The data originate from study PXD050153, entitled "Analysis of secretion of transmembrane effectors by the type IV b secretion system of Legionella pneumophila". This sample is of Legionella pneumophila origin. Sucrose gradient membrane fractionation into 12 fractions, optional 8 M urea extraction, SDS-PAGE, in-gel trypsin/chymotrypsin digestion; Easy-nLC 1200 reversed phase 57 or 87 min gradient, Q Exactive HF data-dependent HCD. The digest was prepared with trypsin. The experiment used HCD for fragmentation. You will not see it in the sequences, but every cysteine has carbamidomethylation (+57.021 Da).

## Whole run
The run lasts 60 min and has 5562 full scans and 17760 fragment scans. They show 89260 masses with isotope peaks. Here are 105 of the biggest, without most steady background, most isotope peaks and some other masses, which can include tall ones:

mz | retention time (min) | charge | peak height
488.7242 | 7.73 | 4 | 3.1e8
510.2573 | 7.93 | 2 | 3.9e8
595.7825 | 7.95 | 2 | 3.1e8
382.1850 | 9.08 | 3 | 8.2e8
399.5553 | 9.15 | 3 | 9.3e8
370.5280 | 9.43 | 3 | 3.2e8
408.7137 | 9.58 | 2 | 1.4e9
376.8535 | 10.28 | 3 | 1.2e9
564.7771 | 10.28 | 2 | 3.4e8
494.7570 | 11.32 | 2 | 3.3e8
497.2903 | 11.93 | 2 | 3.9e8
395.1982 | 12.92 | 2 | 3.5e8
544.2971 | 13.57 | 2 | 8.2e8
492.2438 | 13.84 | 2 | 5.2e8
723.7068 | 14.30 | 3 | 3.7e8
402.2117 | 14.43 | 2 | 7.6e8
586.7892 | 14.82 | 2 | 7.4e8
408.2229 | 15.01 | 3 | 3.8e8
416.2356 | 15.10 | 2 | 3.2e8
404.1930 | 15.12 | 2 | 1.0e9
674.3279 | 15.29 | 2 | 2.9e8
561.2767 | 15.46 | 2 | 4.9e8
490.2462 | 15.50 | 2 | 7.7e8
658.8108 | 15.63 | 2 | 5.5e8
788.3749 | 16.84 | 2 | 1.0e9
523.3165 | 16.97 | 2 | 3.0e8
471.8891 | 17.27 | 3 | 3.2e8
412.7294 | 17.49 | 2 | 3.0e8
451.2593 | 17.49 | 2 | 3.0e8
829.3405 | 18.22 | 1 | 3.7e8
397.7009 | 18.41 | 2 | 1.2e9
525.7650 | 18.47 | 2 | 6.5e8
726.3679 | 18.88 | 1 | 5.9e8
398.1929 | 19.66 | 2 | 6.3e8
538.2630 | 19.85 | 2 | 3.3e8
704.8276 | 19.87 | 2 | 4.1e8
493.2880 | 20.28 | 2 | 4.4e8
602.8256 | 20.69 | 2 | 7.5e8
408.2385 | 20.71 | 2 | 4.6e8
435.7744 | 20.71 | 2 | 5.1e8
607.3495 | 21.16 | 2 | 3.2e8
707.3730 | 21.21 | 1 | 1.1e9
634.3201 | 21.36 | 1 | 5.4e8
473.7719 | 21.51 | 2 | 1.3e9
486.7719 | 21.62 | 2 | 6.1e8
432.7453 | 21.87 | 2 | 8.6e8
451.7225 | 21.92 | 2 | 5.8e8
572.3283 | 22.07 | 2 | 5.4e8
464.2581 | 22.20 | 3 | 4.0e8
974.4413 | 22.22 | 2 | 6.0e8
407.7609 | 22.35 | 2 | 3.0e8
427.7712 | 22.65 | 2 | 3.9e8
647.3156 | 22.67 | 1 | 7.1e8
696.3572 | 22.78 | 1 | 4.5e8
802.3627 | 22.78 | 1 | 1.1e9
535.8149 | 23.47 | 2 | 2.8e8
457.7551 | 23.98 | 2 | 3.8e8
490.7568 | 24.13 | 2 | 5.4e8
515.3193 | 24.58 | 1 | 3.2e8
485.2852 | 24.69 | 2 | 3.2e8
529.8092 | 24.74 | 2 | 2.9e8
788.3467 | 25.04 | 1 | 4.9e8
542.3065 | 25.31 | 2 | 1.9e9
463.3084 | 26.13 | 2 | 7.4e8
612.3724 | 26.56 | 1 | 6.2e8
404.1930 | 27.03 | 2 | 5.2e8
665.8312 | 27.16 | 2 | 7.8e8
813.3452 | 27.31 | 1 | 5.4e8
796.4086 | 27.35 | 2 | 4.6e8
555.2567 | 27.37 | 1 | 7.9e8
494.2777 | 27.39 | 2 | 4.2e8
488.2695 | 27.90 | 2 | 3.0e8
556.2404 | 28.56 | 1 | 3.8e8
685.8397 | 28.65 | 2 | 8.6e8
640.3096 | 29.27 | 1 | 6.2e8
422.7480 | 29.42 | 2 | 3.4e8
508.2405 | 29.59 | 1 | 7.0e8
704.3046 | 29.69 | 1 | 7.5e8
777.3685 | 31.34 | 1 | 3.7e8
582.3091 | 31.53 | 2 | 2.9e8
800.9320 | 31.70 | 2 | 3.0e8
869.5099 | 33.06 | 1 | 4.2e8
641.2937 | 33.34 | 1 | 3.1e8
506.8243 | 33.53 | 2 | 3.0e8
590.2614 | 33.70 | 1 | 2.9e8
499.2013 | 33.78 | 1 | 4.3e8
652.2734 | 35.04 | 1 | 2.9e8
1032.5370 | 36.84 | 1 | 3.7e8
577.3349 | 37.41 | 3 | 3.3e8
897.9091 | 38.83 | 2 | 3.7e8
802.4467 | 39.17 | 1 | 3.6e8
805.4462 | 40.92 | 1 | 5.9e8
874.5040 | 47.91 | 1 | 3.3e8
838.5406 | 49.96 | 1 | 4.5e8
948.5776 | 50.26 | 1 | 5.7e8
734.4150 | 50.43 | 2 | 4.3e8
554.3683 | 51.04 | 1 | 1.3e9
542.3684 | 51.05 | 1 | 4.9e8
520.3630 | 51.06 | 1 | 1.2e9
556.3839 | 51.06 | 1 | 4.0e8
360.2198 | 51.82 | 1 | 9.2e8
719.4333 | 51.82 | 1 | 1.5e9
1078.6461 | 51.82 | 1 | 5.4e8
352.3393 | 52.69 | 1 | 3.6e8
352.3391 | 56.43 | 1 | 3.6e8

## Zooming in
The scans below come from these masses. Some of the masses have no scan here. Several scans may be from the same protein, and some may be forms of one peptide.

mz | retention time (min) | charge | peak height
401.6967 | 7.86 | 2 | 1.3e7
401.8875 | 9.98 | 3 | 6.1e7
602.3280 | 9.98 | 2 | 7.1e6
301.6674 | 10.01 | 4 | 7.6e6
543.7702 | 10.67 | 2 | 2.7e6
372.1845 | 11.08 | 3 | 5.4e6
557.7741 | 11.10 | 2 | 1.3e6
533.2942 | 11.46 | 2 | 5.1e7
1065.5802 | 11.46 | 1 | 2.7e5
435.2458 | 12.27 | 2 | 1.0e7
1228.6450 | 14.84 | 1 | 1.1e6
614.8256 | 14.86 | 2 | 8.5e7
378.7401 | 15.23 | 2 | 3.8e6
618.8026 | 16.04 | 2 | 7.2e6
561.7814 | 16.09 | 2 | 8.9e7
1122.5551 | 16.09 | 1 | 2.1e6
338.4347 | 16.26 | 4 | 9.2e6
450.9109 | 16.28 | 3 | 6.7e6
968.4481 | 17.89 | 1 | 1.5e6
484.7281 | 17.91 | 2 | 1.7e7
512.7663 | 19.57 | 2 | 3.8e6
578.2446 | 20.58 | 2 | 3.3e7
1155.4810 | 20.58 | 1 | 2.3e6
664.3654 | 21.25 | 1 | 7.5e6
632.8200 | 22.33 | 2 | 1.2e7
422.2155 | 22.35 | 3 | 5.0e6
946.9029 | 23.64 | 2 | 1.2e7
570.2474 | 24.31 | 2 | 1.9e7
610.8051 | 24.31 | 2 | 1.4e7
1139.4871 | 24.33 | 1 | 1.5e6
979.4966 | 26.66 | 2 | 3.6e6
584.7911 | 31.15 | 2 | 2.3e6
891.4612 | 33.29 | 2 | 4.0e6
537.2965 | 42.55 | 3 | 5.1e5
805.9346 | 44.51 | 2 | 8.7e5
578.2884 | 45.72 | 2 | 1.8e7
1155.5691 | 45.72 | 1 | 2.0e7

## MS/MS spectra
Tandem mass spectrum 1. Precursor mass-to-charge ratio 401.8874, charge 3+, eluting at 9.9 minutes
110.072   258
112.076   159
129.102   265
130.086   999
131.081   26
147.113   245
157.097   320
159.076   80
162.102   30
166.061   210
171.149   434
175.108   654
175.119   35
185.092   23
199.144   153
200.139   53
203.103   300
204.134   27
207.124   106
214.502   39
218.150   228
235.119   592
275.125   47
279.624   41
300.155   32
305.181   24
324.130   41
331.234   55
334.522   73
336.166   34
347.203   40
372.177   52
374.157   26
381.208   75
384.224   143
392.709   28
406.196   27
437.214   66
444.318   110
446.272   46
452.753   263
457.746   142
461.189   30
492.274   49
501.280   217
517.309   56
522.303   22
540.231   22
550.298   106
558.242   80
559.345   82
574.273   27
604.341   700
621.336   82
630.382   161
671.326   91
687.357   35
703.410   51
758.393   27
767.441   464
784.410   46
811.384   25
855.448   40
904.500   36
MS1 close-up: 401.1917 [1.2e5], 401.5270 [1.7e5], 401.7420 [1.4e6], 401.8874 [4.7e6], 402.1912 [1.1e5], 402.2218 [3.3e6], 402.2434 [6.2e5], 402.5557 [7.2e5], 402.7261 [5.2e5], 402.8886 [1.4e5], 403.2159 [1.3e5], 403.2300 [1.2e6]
Ions assigned: 147.11 (y1); 218.15 (y2); 331.23 (y3); 444.32 (y4); 559.35 (y5); 630.38 (y6); 767.44 (y7); 384.22 (y7++); 904.50 (y8); 452.75 (y8++); 501.28 (y9++); 334.52 (y9+++); 203.10 (b2); 300.16 (b3); 437.21 (b4); 574.27 (b5); 129.10 (y1-H2O); 130.09 (y1-NH3); 200.14 (y2-H2O); 492.27 (y9-H2O++); 185.09 (b2-H2O); 175.11 (a2); 207.12 (int PH-CO); 235.12 (int PH); 275.13 (int HH); 324.13 (int HAD); 336.17 (int TPH); 372.18 (int PHH); 461.19 (int HHAD); 558.24 (int PHHAD); 671.33 (int PHHADL); 110.07 (H immonium)
Peptide matches:
- TTPHHADLLAK | 0.99
Source protein: SCO family protein (JBK99_08200, A0A129L5N8)

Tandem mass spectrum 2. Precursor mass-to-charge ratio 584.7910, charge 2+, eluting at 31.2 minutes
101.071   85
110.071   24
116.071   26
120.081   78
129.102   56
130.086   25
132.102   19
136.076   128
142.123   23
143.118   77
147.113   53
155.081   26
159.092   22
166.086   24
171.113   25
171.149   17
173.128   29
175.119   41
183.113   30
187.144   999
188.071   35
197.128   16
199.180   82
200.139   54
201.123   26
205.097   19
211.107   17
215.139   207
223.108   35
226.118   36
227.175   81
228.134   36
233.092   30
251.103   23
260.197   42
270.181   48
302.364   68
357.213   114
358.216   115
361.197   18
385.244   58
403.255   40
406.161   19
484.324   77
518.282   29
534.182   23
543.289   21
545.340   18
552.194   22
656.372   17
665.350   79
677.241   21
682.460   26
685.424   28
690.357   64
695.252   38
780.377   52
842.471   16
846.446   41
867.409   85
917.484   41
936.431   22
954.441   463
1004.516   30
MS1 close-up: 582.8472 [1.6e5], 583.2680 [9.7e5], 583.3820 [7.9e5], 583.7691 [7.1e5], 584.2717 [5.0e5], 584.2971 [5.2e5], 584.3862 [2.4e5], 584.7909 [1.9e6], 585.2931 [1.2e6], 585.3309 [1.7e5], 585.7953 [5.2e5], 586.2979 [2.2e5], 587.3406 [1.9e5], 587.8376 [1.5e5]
Ions assigned: 175.12 (y1); 361.20 (y2); 690.36 (y5); 846.45 (y7); 917.48 (y8); 1004.52 (y9); 251.10 (b2); 233.09 (b2-H2O); 223.11 (a2); 136.08 (Y immonium); 159.09 (W immonium)
Peptide matches:
- YSAGVSLEWR as its M+1 isotope | 0.75
Source protein: Outer membrane protein assembly factor BamA (bamA, Q5ZY66), if the peptide is right

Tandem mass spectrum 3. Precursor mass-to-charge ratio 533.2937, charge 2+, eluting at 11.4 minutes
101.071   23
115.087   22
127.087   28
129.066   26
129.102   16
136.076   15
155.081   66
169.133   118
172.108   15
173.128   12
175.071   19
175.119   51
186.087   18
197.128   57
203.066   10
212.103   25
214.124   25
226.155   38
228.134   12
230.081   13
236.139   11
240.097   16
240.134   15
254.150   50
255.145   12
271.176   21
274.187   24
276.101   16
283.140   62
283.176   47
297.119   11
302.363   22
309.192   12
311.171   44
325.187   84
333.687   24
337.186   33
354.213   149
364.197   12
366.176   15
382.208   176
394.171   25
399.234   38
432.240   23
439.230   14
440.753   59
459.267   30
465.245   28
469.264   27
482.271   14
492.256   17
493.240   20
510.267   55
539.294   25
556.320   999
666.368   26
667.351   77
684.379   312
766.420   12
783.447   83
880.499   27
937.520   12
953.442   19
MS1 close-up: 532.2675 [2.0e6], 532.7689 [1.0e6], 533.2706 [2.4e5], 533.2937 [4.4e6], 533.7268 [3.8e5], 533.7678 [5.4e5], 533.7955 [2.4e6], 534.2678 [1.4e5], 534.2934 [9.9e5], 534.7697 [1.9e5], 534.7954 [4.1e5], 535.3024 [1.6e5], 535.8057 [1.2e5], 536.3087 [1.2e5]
Ions assigned: 175.12 (y1); 274.19 (y2); 459.27 (y4); 556.32 (y5); 684.38 (y6); 783.45 (y7); 880.50 (y8); 440.75 (y8++); 937.52 (y9); 469.26 (y9++); 129.07 (b2); 186.09 (b3); 283.14 (b4); 382.21 (b5); 510.27 (b6); 539.29 (y5-NH3); 667.35 (y6-NH3); 766.42 (y7-NH3); 432.24 (y8-NH3++); 364.20 (b5-H2O); 492.26 (b6-H2O); 493.24 (b6-NH3); 101.07 (a2); 255.15 (a4); 354.21 (a5); 482.27 (a6); 127.09 (int GP-CO); 155.08 (int GP); 169.13 (int PV-CO); 197.13 (int PV); 212.10 (int GGP); 228.13 (int VQ); 254.15 (int GPV); 311.17 (int GGPV); 325.19 (int PVQ)
Peptide matches:
- AGGPVQPGQVR | 0.99
Source protein: Outer membrane protein assembly factor BamA (bamA, Q5ZY66)

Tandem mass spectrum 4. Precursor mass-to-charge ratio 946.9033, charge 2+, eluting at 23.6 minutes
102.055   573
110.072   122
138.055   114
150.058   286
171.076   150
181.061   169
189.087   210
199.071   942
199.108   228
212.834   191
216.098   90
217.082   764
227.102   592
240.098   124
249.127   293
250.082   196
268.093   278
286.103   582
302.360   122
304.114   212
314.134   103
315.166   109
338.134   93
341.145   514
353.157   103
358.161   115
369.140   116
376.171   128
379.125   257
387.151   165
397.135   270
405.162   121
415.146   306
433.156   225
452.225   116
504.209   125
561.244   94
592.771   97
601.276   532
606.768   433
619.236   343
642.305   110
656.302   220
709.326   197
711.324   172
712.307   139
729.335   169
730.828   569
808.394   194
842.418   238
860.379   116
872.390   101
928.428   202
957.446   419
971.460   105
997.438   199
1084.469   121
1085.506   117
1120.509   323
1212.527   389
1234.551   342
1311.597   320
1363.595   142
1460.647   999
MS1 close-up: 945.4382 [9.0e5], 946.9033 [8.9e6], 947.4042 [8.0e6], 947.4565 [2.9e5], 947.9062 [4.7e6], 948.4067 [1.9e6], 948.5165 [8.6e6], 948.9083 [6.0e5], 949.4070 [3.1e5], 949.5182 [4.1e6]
Ions assigned: 150.06 (y1); 249.13 (y2); 601.28 (y6); 729.34 (y7); 842.42 (y8); 957.45 (y9); 1120.51 (y10); 1234.55 (y11); 1363.60 (y12); 1460.65 (y13); 730.83 (y13++); 217.08 (b2); 304.11 (b3); 433.16 (b4); 711.32 (y7-H2O); 712.31 (y7-NH3); 199.07 (b2-H2O); 286.10 (b3-H2O); 415.15 (b4-H2O); 102.06 (a1); 189.09 (a2); 405.16 (a4); 199.11 (int EP-CO); 216.10 (int SGA); 227.10 (int EP); 314.13 (int SEP); 315.17 (int SGAV); 341.15 (int PEN); 353.16 (int QHS); 504.21 (int PENY); 619.24 (int PENYD); 110.07 (H immonium)
Peptide matches:
- ESSEPENYDIQHSGAVM | 0.99
Source protein: SCO family protein (JBK99_08200, A0A129L5N8)

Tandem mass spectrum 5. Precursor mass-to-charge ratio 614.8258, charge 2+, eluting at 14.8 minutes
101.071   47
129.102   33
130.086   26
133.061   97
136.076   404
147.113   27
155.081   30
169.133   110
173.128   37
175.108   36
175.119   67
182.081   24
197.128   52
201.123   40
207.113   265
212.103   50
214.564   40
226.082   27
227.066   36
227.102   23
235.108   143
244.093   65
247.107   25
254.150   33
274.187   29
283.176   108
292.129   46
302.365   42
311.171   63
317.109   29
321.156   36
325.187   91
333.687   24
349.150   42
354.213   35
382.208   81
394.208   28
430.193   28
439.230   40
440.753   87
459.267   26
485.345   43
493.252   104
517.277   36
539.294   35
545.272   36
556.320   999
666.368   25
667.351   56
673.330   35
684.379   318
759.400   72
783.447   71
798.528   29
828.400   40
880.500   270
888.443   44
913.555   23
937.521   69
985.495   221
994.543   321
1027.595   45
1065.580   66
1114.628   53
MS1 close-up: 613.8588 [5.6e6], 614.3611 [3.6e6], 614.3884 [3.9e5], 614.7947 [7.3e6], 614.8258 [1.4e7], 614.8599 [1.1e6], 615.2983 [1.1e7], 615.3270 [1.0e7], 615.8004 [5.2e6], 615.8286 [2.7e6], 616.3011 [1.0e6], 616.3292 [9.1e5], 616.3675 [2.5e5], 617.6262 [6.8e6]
Relative to scan 3, this peptide measures about 163.06 Da heavier. The peaks in common include scan 3's y2, y4, y5, y6, y7, y8, y8++ and y9. Moved by the same mass: that scan's b2 to 292.13 (b3 here), b3 to 349.15 (b4 here), b5 to 545.27 (b6 here), b6 to 673.33 (b7 here).
Ions assigned: 175.12 (y1); 274.19 (y2); 459.27 (y4); 556.32 (y5); 684.38 (y6); 783.45 (y7); 880.50 (y8); 440.75 (y8++); 937.52 (y9); 994.54 (y10); 1065.58 (y11); 235.11 (b2); 292.13 (b3); 349.15 (b4); 545.27 (b6); 673.33 (b7); 539.29 (y5-NH3); 667.35 (y6-NH3); 207.11 (a2); 321.16 (a4); 517.28 (a6); 155.08 (int GP); 169.13 (int PV-CO); 197.13 (int PV); 212.10 (int GGP); 254.15 (int GPV); 311.17 (int GGPV); 325.19 (int PVQ); 382.21 (int GPVQ); 101.07 (Q immonium); 136.08 (Y immonium)
Peptide matches:
- YAGGPVQPGQVR | 0.99
Source protein: Outer membrane protein assembly factor BamA (bamA, Q5ZY66)

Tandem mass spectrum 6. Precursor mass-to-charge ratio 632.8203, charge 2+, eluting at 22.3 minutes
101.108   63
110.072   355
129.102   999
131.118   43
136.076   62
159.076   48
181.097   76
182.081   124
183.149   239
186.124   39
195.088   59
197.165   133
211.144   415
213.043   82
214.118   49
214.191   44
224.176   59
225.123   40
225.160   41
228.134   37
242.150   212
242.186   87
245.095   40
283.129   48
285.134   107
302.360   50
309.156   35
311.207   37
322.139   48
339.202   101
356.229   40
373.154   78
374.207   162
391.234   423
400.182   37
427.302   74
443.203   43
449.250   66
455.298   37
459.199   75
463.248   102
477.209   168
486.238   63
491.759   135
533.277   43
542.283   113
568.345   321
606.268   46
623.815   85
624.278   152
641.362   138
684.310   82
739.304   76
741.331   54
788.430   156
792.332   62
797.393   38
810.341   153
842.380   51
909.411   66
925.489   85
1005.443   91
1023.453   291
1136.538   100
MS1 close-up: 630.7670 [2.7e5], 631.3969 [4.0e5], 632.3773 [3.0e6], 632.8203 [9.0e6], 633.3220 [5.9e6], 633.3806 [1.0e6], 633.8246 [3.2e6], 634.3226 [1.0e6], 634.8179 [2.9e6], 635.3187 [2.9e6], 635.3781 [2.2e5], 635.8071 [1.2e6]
Ions assigned: 182.08 (y1); 283.13 (y2); 477.21 (y4); 624.28 (y5); 739.30 (y6); 810.34 (y7); 909.41 (y8); 1023.45 (y9); 1136.54 (y10); 242.19 (b2); 356.23 (b3); 455.30 (b4); 641.36 (b6); 788.43 (b7); 925.49 (b8); 463.25 (b8++); 491.76 (b9++); 542.28 (b10++); 322.14 (y3-H2O); 459.20 (y4-H2O); 606.27 (y5-H2O); 792.33 (y7-H2O); 1005.44 (y9-H2O); 224.18 (b2-H2O); 225.16 (b2-NH3); 339.20 (b3-NH3); 533.28 (b10-H2O++); 101.11 (a1); 214.19 (a2); 427.30 (a4); 623.82 (prec-H2O++); 159.08 (int GT); 186.12 (int NV-CO); 195.09 (int HG); 214.12 (int NV); 228.13 (int IN); 285.13 (int FH); 400.18 (int NVAD); 443.20 (int FHGT); 110.07 (H immonium); 136.08 (Y immonium)
Peptide matches:
- KINVADFHGTY | 0.99
Source protein: SCO family protein (JBK99_08200, A0A129L5N8)

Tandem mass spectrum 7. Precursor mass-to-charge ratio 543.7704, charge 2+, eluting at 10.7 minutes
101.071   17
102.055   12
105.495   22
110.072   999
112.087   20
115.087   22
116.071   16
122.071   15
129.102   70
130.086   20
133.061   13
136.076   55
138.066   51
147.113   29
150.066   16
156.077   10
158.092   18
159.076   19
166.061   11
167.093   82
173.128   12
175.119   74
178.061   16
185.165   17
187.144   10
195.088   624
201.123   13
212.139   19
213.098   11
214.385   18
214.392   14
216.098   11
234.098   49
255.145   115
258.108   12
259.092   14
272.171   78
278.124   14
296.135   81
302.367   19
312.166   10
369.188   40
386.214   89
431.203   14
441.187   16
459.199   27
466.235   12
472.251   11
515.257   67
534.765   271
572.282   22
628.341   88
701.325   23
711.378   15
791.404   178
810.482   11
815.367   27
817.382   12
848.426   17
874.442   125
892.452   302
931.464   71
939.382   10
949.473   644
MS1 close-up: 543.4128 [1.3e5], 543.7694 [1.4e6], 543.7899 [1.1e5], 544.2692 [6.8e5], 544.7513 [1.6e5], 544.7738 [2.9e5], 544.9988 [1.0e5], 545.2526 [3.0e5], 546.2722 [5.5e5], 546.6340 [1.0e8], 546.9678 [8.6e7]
Ions assigned: 175.12 (y1); 272.17 (y2); 386.21 (y3); 515.26 (y4); 628.34 (y5); 791.40 (y6); 892.45 (y7); 949.47 (y8); 195.09 (b2); 296.14 (b3); 459.20 (b4); 572.28 (b5); 701.33 (b6); 815.37 (b7); 158.09 (y1-NH3); 255.15 (y2-NH3); 369.19 (y3-NH3); 874.44 (y7-H2O); 931.46 (y8-H2O); 466.24 (y8-H2O++); 278.12 (b3-H2O); 441.19 (b4-H2O); 167.09 (a2); 431.20 (a4); 534.77 (prec-H2O++); 159.08 (int GT); 102.06 (E immonium); 110.07 (H immonium); 112.09 (R-NH3 immonium); 136.08 (Y immonium)
Peptide matches:
- HGTYLENPR | 0.99
Source protein: SCO family protein (JBK99_08200, A0A129L5N8)

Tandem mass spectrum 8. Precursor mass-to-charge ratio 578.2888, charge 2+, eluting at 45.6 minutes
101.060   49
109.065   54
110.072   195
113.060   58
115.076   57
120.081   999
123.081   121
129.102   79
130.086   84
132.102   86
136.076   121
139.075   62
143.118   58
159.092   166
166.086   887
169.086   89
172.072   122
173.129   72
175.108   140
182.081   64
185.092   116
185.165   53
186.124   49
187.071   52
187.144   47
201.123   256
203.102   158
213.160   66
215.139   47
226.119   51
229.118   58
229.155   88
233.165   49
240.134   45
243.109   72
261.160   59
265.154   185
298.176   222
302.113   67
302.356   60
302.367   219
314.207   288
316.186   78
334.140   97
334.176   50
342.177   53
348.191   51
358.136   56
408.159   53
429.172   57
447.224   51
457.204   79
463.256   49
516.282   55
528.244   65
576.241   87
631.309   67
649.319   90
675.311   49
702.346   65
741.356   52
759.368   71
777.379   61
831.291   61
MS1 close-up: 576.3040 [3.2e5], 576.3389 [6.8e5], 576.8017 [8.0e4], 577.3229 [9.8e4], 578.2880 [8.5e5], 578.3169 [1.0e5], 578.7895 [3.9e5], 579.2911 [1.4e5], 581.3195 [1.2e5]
Ions assigned: 166.09 (y1); 265.15 (y2); 203.10 (b2); 316.19 (b3); 463.26 (b4); 649.32 (b6); 777.38 (b8); 675.31 (y7-H2O); 185.09 (b2-H2O); 298.18 (b3-H2O); 516.28 (b5-H2O); 631.31 (b6-H2O); 702.35 (b7-H2O); 759.37 (b8-H2O); 175.11 (a2); 172.07 (int GN); 187.07 (int AD); 187.14 (int TI-CO); 215.14 (int TI); 233.17 (int IF-CO); 243.11 (int AGN); 261.16 (int IF); 334.14 (int FAD); 342.18 (int AGNV); 358.14 (int DAGN); 447.22 (int IFAD); 120.08 (F immonium)
Peptide matches:
- TTIFADAGNVF | 0.99
Source protein: Outer membrane protein assembly factor BamA (bamA, Q5ZY66)

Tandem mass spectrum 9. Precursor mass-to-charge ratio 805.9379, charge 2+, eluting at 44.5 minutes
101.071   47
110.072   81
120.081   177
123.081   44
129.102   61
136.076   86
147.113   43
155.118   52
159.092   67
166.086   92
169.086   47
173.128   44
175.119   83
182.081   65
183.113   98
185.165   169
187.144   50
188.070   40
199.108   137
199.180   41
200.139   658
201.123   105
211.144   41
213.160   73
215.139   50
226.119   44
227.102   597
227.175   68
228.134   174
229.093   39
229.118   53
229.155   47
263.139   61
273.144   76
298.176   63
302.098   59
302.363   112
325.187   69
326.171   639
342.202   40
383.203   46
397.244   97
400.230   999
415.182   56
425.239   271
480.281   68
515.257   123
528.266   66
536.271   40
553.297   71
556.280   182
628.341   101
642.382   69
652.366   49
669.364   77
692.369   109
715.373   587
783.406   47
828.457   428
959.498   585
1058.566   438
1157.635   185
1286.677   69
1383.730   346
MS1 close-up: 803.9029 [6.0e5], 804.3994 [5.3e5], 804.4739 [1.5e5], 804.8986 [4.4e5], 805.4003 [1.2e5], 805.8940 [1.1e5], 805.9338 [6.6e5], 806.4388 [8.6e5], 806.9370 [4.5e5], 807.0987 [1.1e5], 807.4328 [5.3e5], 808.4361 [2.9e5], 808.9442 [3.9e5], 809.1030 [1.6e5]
Ions assigned: 175.12 (y1); 400.23 (y3); 515.26 (y4); 628.34 (y5); 715.37 (y6); 828.46 (y7); 959.50 (y8); 1058.57 (y9); 1157.64 (y10); 1286.68 (y11); 1383.73 (y12); 692.37 (y12++); 228.13 (b2); 325.19 (b3); 553.30 (b5); 652.37 (b6); 783.41 (b7); 383.20 (y3-NH3); 536.27 (b5-NH3); 200.14 (a2); 173.13 (int IS-CO); 183.11 (int IS-H2O); 199.11 (int PQ[+0.9840]-CO); 201.12 (int IS); 211.14 (int LP); 226.12 (int PQ); 227.10 (int PQ[+0.9840]); 229.12 (int Q[+0.9840]V); 326.17 (int PQ[+0.9840]V); 425.24 (int PQ[+0.9840]VV); 556.28 (int PQ[+0.9840]VVM); 669.36 (int PQ[+0.9840]VVMI); 101.07 (Q immonium)
Peptide matches:
- NLPQ[+0.9840]VVMISIDPQR | 0.90
Source protein: SCO family protein (JBK99_08200, A0A129L5N8)

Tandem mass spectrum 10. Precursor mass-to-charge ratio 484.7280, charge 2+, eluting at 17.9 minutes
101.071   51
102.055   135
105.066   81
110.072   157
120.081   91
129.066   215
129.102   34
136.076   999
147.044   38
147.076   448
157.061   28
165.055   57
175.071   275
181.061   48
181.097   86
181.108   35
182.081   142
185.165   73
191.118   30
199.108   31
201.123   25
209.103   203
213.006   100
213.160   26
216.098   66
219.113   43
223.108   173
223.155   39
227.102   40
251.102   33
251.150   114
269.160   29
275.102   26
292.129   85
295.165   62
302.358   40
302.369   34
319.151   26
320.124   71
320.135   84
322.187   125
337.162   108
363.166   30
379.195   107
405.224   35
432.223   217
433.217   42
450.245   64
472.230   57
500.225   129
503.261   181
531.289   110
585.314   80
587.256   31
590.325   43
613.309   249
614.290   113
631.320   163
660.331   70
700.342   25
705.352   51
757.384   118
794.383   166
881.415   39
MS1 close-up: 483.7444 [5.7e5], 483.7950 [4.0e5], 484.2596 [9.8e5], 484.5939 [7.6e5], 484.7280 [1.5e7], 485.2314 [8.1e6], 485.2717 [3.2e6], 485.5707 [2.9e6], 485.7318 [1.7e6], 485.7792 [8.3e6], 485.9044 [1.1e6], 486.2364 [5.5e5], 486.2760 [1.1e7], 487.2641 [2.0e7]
Ions assigned: 182.08 (y1); 295.17 (y2); 432.22 (y3); 503.26 (y4); 631.32 (y5); 794.38 (y6); 881.42 (y7); 175.07 (b2); 614.29 (y5-NH3); 157.06 (b2-H2O); 320.12 (b3-H2O); 147.08 (a2); 181.11 (int AH-CO); 209.10 (int AH); 223.11 (int SY-CO); 223.16 (int HL-CO); 251.10 (int SY); 251.15 (int HL); 292.13 (int YQ); 322.19 (int AHL); 337.16 (int QAH); 363.17 (int YQA); 450.25 (int QAHL); 500.23 (int YQAH); 101.07 (Q immonium); 110.07 (H immonium); 136.08 (Y immonium)
Peptide matches:
- SSYQAHLY | 0.99
Source protein: Outer membrane protein assembly factor BamA (bamA, Q5ZY66)

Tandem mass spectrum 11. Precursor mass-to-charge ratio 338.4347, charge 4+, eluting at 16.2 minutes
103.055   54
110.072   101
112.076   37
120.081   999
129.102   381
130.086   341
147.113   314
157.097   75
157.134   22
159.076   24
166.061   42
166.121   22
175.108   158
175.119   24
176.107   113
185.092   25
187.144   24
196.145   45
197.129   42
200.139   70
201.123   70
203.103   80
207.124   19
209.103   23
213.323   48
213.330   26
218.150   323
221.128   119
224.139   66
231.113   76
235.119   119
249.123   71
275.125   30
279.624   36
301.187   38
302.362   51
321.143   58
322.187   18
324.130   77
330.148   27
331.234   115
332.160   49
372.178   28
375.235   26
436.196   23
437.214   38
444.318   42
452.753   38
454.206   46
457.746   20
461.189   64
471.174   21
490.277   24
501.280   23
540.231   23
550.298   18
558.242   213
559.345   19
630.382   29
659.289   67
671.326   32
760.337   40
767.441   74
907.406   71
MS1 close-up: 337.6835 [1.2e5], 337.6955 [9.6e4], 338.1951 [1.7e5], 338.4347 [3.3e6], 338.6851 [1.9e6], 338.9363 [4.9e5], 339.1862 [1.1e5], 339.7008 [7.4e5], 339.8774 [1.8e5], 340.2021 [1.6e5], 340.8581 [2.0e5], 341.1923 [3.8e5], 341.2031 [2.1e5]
Relative to scan 1, the neutral mass is about 147.07 Da heavier. Shared peaks include that scan's y2, y3, y4, y5, y6, y7, y8++ and y9++.
Ions assigned: 147.11 (y1); 218.15 (y2); 331.23 (y3); 166.12 (y3++); 444.32 (y4); 559.35 (y5); 630.38 (y6); 767.44 (y7); 452.75 (y8++); 501.28 (y9++); 249.12 (b2); 907.41 (b8); 454.21 (b8++); 129.10 (y1-H2O); 130.09 (y1-NH3); 200.14 (y2-H2O); 201.12 (y2-NH3); 231.11 (b2-H2O); 332.16 (b3-H2O); 221.13 (a2); 175.11 (int TT-CO); 185.09 (int TT-H2O); 203.10 (int TT); 207.12 (int PH-CO); 209.10 (int HA); 235.12 (int PH); 275.13 (int HH); 324.13 (int HAD); 372.18 (int PHH); 437.21 (int TTPH); 461.19 (int HHAD); 558.24 (int PHHAD); 671.33 (int PHHADL); 110.07 (H immonium); 120.08 (F immonium)
Peptide matches:
- FTTPHHADLLAK | 0.99
Source protein: SCO family protein (JBK99_08200, A0A129L5N8)

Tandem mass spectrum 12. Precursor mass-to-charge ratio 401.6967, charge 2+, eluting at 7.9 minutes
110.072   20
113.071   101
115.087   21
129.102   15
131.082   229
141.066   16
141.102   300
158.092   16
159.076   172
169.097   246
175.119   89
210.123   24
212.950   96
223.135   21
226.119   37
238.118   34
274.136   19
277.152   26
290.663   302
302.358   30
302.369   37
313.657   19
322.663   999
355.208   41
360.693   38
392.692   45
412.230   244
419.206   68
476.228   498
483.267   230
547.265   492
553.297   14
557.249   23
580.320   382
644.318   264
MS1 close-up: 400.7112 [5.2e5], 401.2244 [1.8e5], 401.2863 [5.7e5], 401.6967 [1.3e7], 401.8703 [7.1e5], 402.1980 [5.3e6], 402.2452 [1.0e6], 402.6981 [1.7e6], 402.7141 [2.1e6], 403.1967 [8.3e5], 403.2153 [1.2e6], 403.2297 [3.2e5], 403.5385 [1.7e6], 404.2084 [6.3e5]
Ions assigned: 175.12 (y1); 419.21 (y3); 476.23 (y4); 547.27 (y5); 274.14 (y5++); 644.32 (y6); 322.66 (y6++); 159.08 (b2); 158.09 (y1-NH3); 355.21 (y3-CH4SO); 412.23 (y4-CH4SO); 483.27 (y5-CH4SO); 580.32 (y6-CH4SO); 290.66 (y6-CH4SO++); 141.07 (b2-H2O); 238.12 (b3-H2O); 131.08 (a2); 392.69 (prec-H2O++); 141.10 (int PA-CO); 169.10 (int PA); 226.12 (int PAG)
Peptide matches:
- GTPAGPM[+15.9949]R | 0.99
Source protein: Outer membrane protein assembly factor BamA (bamA, Q5ZY66)

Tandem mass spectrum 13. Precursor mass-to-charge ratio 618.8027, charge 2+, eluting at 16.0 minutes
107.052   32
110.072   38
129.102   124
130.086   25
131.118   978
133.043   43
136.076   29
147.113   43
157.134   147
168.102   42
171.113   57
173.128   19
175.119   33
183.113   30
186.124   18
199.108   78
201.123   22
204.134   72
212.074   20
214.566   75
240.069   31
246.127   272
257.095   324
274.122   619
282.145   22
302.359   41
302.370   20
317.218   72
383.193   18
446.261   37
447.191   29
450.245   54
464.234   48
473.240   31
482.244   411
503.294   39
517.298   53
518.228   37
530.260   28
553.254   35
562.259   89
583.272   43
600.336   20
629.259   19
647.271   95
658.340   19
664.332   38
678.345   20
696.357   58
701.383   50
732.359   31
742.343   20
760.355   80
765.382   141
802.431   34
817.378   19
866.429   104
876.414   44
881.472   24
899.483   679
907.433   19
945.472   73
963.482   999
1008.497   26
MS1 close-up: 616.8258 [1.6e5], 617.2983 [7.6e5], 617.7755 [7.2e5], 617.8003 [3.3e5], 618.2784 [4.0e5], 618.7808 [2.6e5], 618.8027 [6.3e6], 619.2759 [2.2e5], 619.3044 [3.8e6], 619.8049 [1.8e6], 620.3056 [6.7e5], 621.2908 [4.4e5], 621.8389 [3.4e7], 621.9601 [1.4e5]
Ions assigned: 147.11 (y1); 204.13 (y2); 317.22 (y3); 446.26 (y4); 517.30 (y5); 664.33 (y6); 765.38 (y7); 383.19 (y7++); 866.43 (y8); 963.48 (y9); 482.24 (y9++); 562.26 (y10++); 274.12 (b2); 129.10 (y1-H2O); 130.09 (y1-NH3); 186.12 (y2-H2O); 600.34 (y6-CH4SO); 701.38 (y7-CH4SO); 802.43 (y8-CH4SO); 899.48 (y9-CH4SO); 945.47 (y9-H2O); 450.25 (y9-CH4SO++); 473.24 (y9-H2O++); 530.26 (y10-CH4SO++); 553.25 (y10-H2O++); 246.13 (a2); 171.11 (int LG); 199.11 (int PT); 447.19 (int PTTM[+15.9949]); 518.23 (int PTTM[+15.9949]A); 647.27 (int PTTM[+15.9949]AE); 133.04 (C(cam) immonium)
Peptide matches:
- LCPTTM[+15.9949]AELGK | 0.99
Source protein: SCO family protein (JBK99_08200, A0A129L5N8)

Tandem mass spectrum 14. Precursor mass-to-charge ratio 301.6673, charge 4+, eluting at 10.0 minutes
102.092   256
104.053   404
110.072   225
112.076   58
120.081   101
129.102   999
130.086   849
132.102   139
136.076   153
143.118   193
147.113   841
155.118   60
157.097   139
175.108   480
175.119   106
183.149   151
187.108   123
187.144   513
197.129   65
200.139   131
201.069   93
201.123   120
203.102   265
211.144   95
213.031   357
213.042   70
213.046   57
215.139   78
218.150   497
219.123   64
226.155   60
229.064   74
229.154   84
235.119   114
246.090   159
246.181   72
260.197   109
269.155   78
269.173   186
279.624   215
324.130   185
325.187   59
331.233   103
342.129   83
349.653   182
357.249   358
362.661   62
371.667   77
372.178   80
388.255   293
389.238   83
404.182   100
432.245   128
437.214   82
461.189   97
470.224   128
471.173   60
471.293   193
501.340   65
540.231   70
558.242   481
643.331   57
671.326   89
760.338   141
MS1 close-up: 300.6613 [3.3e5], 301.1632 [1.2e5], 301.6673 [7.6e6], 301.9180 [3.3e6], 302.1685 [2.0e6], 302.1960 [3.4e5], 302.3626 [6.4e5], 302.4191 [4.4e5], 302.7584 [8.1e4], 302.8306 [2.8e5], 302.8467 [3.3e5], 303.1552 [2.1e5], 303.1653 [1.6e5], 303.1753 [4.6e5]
The same neutral mass as scan 1, in a different charge state and at about the same time. Recurring here: that scan's b2, b4, y1, y2 and y3.
Ions assigned: 147.11 (y1); 218.15 (y2); 331.23 (y3); 203.10 (b2); 437.21 (b4); 760.34 (b7); 129.10 (y1-H2O); 130.09 (y1-NH3); 200.14 (y2-H2O); 201.12 (y2-NH3); 371.67 (b7-H2O++); 175.11 (a2); 324.13 (int HAD); 372.18 (int PHH); 461.19 (int HHAD); 558.24 (int PHHAD); 671.33 (int PHHADL); 110.07 (H immonium)
Peptide matches:
- TTPHHADLLAK | 0.99
Source protein: SCO family protein (JBK99_08200, A0A129L5N8)

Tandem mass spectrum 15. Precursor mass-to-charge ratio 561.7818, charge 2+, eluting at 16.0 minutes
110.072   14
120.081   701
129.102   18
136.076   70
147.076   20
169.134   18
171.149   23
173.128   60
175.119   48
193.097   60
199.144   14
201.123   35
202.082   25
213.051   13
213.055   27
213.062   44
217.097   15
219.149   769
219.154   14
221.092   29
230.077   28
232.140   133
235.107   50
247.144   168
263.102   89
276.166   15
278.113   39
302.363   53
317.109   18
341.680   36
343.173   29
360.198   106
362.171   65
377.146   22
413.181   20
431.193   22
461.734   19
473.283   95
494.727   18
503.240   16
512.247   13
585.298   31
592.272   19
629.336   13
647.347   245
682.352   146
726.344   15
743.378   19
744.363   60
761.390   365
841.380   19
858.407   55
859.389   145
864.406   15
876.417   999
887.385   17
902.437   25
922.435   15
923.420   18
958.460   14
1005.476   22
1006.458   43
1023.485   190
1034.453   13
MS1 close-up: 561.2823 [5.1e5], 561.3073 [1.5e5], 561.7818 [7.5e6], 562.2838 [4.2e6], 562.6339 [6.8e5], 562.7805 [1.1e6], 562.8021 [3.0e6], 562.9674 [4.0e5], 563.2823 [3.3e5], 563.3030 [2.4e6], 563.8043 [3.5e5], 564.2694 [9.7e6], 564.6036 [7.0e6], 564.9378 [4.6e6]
Ions assigned: 175.12 (y1); 232.14 (y2); 360.20 (y3); 473.28 (y4); 647.35 (y6); 761.39 (y7); 876.42 (y8); 1023.49 (y9); 512.25 (y9++); 247.14 (b2); 362.17 (b3); 343.17 (y3-NH3); 629.34 (y6-H2O); 743.38 (y7-H2O); 744.36 (y7-NH3); 858.41 (y8-H2O); 859.39 (y8-NH3); 1005.48 (y9-H2O); 1006.46 (y9-NH3); 503.24 (y9-H2O++); 219.15 (a2); 173.13 (int SL-CO); 201.12 (int SL); 202.08 (int NS); 230.08 (int DN); 235.11 (int FD-CO); 263.10 (int FD); 317.11 (int DNS); 377.15 (int FDN); 120.08 (F immonium)
Peptide matches:
- VFDNSSLQGR | 0.99
Source protein: SCO family protein (JBK99_08200, A0A129L5N8)

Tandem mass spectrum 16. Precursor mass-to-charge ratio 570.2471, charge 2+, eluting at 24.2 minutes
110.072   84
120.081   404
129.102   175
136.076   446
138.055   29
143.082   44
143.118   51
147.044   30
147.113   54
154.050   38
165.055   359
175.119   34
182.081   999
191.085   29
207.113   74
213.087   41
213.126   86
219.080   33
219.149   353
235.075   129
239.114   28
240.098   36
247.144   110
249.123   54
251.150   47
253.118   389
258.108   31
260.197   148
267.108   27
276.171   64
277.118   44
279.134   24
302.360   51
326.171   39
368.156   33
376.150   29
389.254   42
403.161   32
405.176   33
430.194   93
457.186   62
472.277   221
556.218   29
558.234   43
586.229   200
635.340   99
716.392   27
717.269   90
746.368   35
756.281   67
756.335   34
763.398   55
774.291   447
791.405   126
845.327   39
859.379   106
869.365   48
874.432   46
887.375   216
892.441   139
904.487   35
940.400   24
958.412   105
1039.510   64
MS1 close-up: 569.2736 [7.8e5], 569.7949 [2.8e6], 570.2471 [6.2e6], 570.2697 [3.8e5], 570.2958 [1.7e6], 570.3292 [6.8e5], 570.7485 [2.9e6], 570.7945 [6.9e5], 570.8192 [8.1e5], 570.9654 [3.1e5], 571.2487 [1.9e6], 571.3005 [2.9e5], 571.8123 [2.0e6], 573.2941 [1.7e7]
Ions assigned: 182.08 (y1); 253.12 (y2); 219.08 (b2); 457.19 (b4); 586.23 (b5); 717.27 (b6); 774.29 (b7); 887.38 (b8); 958.41 (b9); 756.28 (b7-H2O); 869.37 (b8-H2O); 940.40 (b9-H2O); 191.09 (a2); 558.23 (a5); 859.38 (a8); 239.11 (int TH); 267.11 (int HE); 368.16 (int THE); 110.07 (H immonium); 136.08 (Y immonium)
Peptide matches:
- SMTHEMGIAY | 0.99
Source protein: SCO family protein (JBK99_08200, A0A129L5N8)

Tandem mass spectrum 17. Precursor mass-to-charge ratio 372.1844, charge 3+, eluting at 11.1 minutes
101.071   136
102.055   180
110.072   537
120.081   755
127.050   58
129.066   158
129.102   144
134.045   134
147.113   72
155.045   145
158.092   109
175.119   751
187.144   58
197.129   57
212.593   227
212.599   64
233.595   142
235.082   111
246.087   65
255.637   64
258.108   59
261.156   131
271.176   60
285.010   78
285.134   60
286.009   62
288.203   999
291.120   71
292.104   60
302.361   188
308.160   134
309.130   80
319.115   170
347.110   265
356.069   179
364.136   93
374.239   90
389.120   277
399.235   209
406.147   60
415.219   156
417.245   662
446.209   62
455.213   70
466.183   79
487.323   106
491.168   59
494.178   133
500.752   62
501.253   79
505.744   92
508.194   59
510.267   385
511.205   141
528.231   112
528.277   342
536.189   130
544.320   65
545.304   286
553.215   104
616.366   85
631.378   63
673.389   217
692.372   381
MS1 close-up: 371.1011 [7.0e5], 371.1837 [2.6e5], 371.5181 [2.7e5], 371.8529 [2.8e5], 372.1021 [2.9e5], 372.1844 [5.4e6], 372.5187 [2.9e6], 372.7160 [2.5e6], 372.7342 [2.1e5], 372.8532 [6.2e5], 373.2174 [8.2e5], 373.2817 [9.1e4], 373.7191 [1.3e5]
Ions assigned: 175.12 (y1); 288.20 (y2); 417.25 (y3); 545.30 (y4); 692.37 (y5); 415.22 (y6++); 500.75 (y8++); 158.09 (y1-NH3); 271.18 (y2-NH3); 399.24 (y3-H2O); 528.28 (y4-NH3); 155.05 (b2-NH3); 406.15 (b4-NH3); 553.22 (b5-NH3); 258.11 (int QE); 285.13 (int HF); 309.13 (int GNH); 101.07 (Q immonium); 102.06 (E immonium); 110.07 (H immonium); 120.08 (F immonium)
Peptide matches:
- NGNHFQEIR | 0.99
Source protein: Outer membrane protein assembly factor BamA (bamA, Q5ZY66)

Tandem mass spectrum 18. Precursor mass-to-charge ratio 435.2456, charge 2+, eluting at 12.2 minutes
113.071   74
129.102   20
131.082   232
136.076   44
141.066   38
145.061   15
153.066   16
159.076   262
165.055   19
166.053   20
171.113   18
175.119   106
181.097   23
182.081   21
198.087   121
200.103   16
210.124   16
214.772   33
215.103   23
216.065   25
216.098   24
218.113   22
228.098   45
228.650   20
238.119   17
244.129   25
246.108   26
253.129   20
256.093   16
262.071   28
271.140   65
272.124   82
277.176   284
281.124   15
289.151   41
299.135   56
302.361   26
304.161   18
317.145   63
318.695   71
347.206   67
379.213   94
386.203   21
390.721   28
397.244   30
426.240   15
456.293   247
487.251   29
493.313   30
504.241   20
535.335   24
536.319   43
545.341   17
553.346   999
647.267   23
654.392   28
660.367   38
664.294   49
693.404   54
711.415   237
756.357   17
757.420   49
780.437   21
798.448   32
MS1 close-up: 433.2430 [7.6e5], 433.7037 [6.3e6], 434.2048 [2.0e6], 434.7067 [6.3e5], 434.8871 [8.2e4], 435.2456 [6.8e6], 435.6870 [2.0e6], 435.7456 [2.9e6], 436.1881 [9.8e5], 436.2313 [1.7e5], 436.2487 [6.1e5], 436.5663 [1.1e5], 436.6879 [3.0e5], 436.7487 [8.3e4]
Ions assigned: 175.12 (y1); 456.29 (y4); 228.65 (y4++); 553.35 (y5); 277.18 (y5++); 654.39 (y6); 711.42 (y7); 798.45 (y8); 159.08 (b2); 216.10 (b3); 317.15 (b4); 536.32 (y5-NH3); 318.70 (y6-H2O++); 693.40 (y7-H2O); 347.21 (y7-H2O++); 780.44 (y8-H2O); 390.72 (y8-H2O++); 141.07 (b2-H2O); 198.09 (b3-H2O); 299.14 (b4-H2O); 131.08 (a2); 289.15 (a4); 426.24 (prec-H2O++); 145.06 (int SG); 228.10 (int SGT-H2O); 246.11 (int SGT)
Peptide matches:
- ASGTPPALR | 0.99
Source protein: Outer membrane protein assembly factor BamA (bamA, Q5ZY66)

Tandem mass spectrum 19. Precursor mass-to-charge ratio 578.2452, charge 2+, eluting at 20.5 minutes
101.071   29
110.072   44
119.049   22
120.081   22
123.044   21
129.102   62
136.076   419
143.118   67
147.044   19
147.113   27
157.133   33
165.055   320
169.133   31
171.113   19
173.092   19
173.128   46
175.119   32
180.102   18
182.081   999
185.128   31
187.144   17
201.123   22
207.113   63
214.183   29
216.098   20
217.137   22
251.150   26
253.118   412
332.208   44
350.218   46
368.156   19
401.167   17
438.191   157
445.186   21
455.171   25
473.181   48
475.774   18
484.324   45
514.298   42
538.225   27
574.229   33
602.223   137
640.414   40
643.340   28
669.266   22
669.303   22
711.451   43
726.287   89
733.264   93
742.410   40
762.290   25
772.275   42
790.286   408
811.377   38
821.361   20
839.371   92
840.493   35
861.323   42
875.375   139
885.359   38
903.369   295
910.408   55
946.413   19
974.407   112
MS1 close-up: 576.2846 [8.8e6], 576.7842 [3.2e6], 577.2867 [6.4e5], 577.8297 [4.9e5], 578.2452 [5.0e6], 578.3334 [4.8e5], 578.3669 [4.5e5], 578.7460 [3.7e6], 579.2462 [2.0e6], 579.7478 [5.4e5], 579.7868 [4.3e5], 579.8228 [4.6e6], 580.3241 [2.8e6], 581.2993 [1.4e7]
Relative to scan 16, this peptide measures about 16.00 Da heavier. Shared peaks include that scan's y1 and y2. Moved by the same mass: that scan's b4 to 473.18, b5 to 602.22, b6 to 733.26, b7 to 790.29, b8 to 903.37.
Ions assigned: 182.08 (y1); 253.12 (y2); 473.18 (b4); 602.22 (b5); 733.26 (b6); 790.29 (b7); 903.37 (b8); 974.41 (b9); 455.17 (b4-H2O); 538.23 (b5-CH4SO); 669.27 (b6-CH4SO); 726.29 (b7-CH4SO); 772.28 (b7-H2O); 839.37 (b8-CH4SO); 885.36 (b8-H2O); 910.41 (b9-CH4SO); 445.19 (a4); 574.23 (a5); 762.29 (a7); 875.38 (a8); 946.41 (a9); 143.12 (int GI-CO); 157.13 (int IA-CO); 171.11 (int GI); 185.13 (int IA); 368.16 (int THE); 110.07 (H immonium); 136.08 (Y immonium)
Peptide matches:
- SM[+15.9949]THEMGIAY | 0.98
Source protein: SCO family protein (JBK99_08200, A0A129L5N8)

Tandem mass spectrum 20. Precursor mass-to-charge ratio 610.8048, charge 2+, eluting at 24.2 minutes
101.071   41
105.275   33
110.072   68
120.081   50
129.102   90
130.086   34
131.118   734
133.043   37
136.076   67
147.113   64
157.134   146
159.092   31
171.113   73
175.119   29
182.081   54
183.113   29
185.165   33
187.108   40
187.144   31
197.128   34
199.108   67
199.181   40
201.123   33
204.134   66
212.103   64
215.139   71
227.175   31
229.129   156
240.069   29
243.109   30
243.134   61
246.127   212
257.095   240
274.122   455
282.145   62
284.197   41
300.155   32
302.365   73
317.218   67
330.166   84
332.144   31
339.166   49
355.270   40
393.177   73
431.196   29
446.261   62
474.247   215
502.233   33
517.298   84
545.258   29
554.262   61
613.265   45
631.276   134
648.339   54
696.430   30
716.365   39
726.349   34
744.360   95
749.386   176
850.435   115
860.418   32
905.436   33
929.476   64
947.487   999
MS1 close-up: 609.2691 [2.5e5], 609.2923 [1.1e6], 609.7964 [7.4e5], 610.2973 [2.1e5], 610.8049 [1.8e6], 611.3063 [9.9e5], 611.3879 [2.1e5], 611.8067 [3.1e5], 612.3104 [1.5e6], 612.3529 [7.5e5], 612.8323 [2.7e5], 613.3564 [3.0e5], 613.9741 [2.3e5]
Against scan 13, this peptide measures about 16.00 Da lighter. Shared peaks include scan 13's b2, y1, y2, y3, y4 and y5. Moved by the same mass, divided by the ion's charge: that scan's y6 to 648.34, y7 to 749.39, y8 to 850.44, y9 to 947.49, y9++ to 474.25.
Ions assigned: 147.11 (y1); 204.13 (y2); 317.22 (y3); 446.26 (y4); 517.30 (y5); 648.34 (y6); 749.39 (y7); 850.44 (y8); 947.49 (y9); 474.25 (y9++); 554.26 (y10++); 274.12 (b2); 129.10 (y1-H2O); 130.09 (y1-NH3); 187.11 (y2-NH3); 929.48 (y9-H2O); 545.26 (y10-H2O++); 246.13 (a2); 171.11 (int LG); 199.11 (int PT); 215.14 (int EL-CO); 243.13 (int EL); 282.15 (int PTT-H2O); 300.16 (int PTT); 431.20 (int PTTM); 502.23 (int PTTMA); 631.28 (int PTTMAE); 133.04 (C(cam) immonium)
Peptide matches:
- LCPTTMAELGK | 0.99
Source protein: SCO family protein (JBK99_08200, A0A129L5N8)

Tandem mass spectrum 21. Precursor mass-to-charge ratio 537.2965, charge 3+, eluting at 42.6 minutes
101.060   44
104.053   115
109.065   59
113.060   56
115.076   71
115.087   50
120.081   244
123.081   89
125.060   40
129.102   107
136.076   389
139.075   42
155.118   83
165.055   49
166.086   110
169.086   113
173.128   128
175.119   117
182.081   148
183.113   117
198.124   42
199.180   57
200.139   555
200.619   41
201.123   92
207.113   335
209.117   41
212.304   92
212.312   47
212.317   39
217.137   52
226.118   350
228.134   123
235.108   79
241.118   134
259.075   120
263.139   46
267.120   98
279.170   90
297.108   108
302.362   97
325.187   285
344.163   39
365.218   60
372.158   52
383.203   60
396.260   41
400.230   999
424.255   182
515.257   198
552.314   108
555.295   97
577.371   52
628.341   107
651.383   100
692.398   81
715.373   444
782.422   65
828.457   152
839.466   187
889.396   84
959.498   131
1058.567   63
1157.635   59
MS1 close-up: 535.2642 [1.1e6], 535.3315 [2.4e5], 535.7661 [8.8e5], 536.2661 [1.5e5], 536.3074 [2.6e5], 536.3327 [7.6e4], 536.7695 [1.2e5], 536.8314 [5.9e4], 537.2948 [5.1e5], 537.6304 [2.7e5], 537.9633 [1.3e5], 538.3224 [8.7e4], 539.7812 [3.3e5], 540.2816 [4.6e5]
Relative to scan 9, this peptide measures about 0.99 Da lighter. Shared peaks include that scan's y3, y4, y5, y6, y7, y8, y9 and y10. Moved by the same mass: that scan's b5 to 552.31, b6 to 651.38, b7 to 782.42.
Ions assigned: 175.12 (y1); 400.23 (y3); 200.62 (y3++); 515.26 (y4); 628.34 (y5); 715.37 (y6); 828.46 (y7); 959.50 (y8); 1058.57 (y9); 1157.64 (y10); 228.13 (b2); 325.19 (b3); 552.31 (b5); 651.38 (b6); 782.42 (b7); 383.20 (y3-NH3); 200.14 (a2); 173.13 (int IS-CO); 183.11 (int IS-H2O); 198.12 (int PQ-CO); 201.12 (int IS); 226.12 (int PQ); 424.26 (int PQVV); 555.30 (int PQVVM); 104.05 (M immonium)
Peptide matches:
- NLPQVVMISIDPQR | 0.99
Source protein: SCO family protein (JBK99_08200, A0A129L5N8)

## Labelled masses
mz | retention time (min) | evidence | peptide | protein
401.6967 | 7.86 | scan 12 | GTPAGPM[+15.9949]R | bamA
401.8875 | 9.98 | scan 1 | TTPHHADLLAK | SCO family protein (A0A129L5N8)
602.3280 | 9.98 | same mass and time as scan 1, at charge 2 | TTPHHADLLAK | SCO family protein (A0A129L5N8)
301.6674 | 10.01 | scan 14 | TTPHHADLLAK | SCO family protein (A0A129L5N8)
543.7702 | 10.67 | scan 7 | HGTYLENPR | SCO family protein (A0A129L5N8)
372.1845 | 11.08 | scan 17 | NGNHFQEIR | bamA
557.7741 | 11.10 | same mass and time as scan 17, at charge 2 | NGNHFQEIR | bamA
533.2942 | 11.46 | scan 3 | AGGPVQPGQVR | bamA
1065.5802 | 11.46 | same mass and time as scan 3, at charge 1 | AGGPVQPGQVR | bamA
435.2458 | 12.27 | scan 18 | ASGTPPALR | bamA
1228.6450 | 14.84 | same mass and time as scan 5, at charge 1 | YAGGPVQPGQVR | bamA
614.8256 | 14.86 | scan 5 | YAGGPVQPGQVR | bamA
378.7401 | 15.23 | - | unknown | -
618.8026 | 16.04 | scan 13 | LCPTTM[+15.9949]AELGK | SCO family protein (A0A129L5N8)
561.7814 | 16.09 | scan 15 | VFDNSSLQGR | SCO family protein (A0A129L5N8)
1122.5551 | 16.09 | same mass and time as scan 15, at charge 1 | VFDNSSLQGR | SCO family protein (A0A129L5N8)
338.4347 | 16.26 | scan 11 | FTTPHHADLLAK | SCO family protein (A0A129L5N8)
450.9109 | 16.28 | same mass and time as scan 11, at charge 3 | FTTPHHADLLAK | SCO family protein (A0A129L5N8)
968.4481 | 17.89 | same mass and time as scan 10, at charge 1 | SSYQAHLY | bamA
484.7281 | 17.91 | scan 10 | SSYQAHLY | bamA
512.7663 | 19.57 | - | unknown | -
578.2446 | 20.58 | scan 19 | SM[+15.9949]THEMGIAY | SCO family protein (A0A129L5N8)
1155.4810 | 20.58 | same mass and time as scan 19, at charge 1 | SM[+15.9949]THEMGIAY | SCO family protein (A0A129L5N8)
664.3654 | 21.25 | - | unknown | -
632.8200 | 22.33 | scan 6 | KINVADFHGTY | SCO family protein (A0A129L5N8)
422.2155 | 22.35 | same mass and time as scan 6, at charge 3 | KINVADFHGTY | SCO family protein (A0A129L5N8)
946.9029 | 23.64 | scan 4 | ESSEPENYDIQHSGAVM | SCO family protein (A0A129L5N8)
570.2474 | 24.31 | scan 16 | SMTHEMGIAY | SCO family protein (A0A129L5N8)
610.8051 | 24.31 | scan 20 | LCPTTMAELGK | SCO family protein (A0A129L5N8)
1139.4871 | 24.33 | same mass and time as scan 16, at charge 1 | SMTHEMGIAY | SCO family protein (A0A129L5N8)
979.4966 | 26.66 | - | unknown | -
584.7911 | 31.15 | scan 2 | YSAGVSLEWR as its M+1 isotope (uncertain) | bamA, if the peptide is right
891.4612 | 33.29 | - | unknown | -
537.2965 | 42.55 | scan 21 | NLPQVVMISIDPQR | SCO family protein (A0A129L5N8)
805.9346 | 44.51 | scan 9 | NLPQ[+0.9840]VVMISIDPQR | SCO family protein (A0A129L5N8)
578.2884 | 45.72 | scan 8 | TTIFADAGNVF | bamA
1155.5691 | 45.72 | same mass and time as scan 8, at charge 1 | TTIFADAGNVF | bamA

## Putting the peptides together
- Scans 1, 4, 6, 7, 9, 11, 13, 14, 15, 16, 19, 20 and 21: 9 peptides of SCO family protein (JBK99_08200, A0A129L5N8). These scans cover residues 35-50, 64-73, 87-97, 109-122, 151-160, 167-183 and 195-206 of its 213 residues.
- Scans 3, 5, 8, 10, 12, 17 and 18: 7 peptides of Outer membrane protein assembly factor BamA (bamA, Q5ZY66). These scans cover residues 573-581, 623-630, 663-674 and 716-743 of its 786 residues. Scan 2 may belong here too.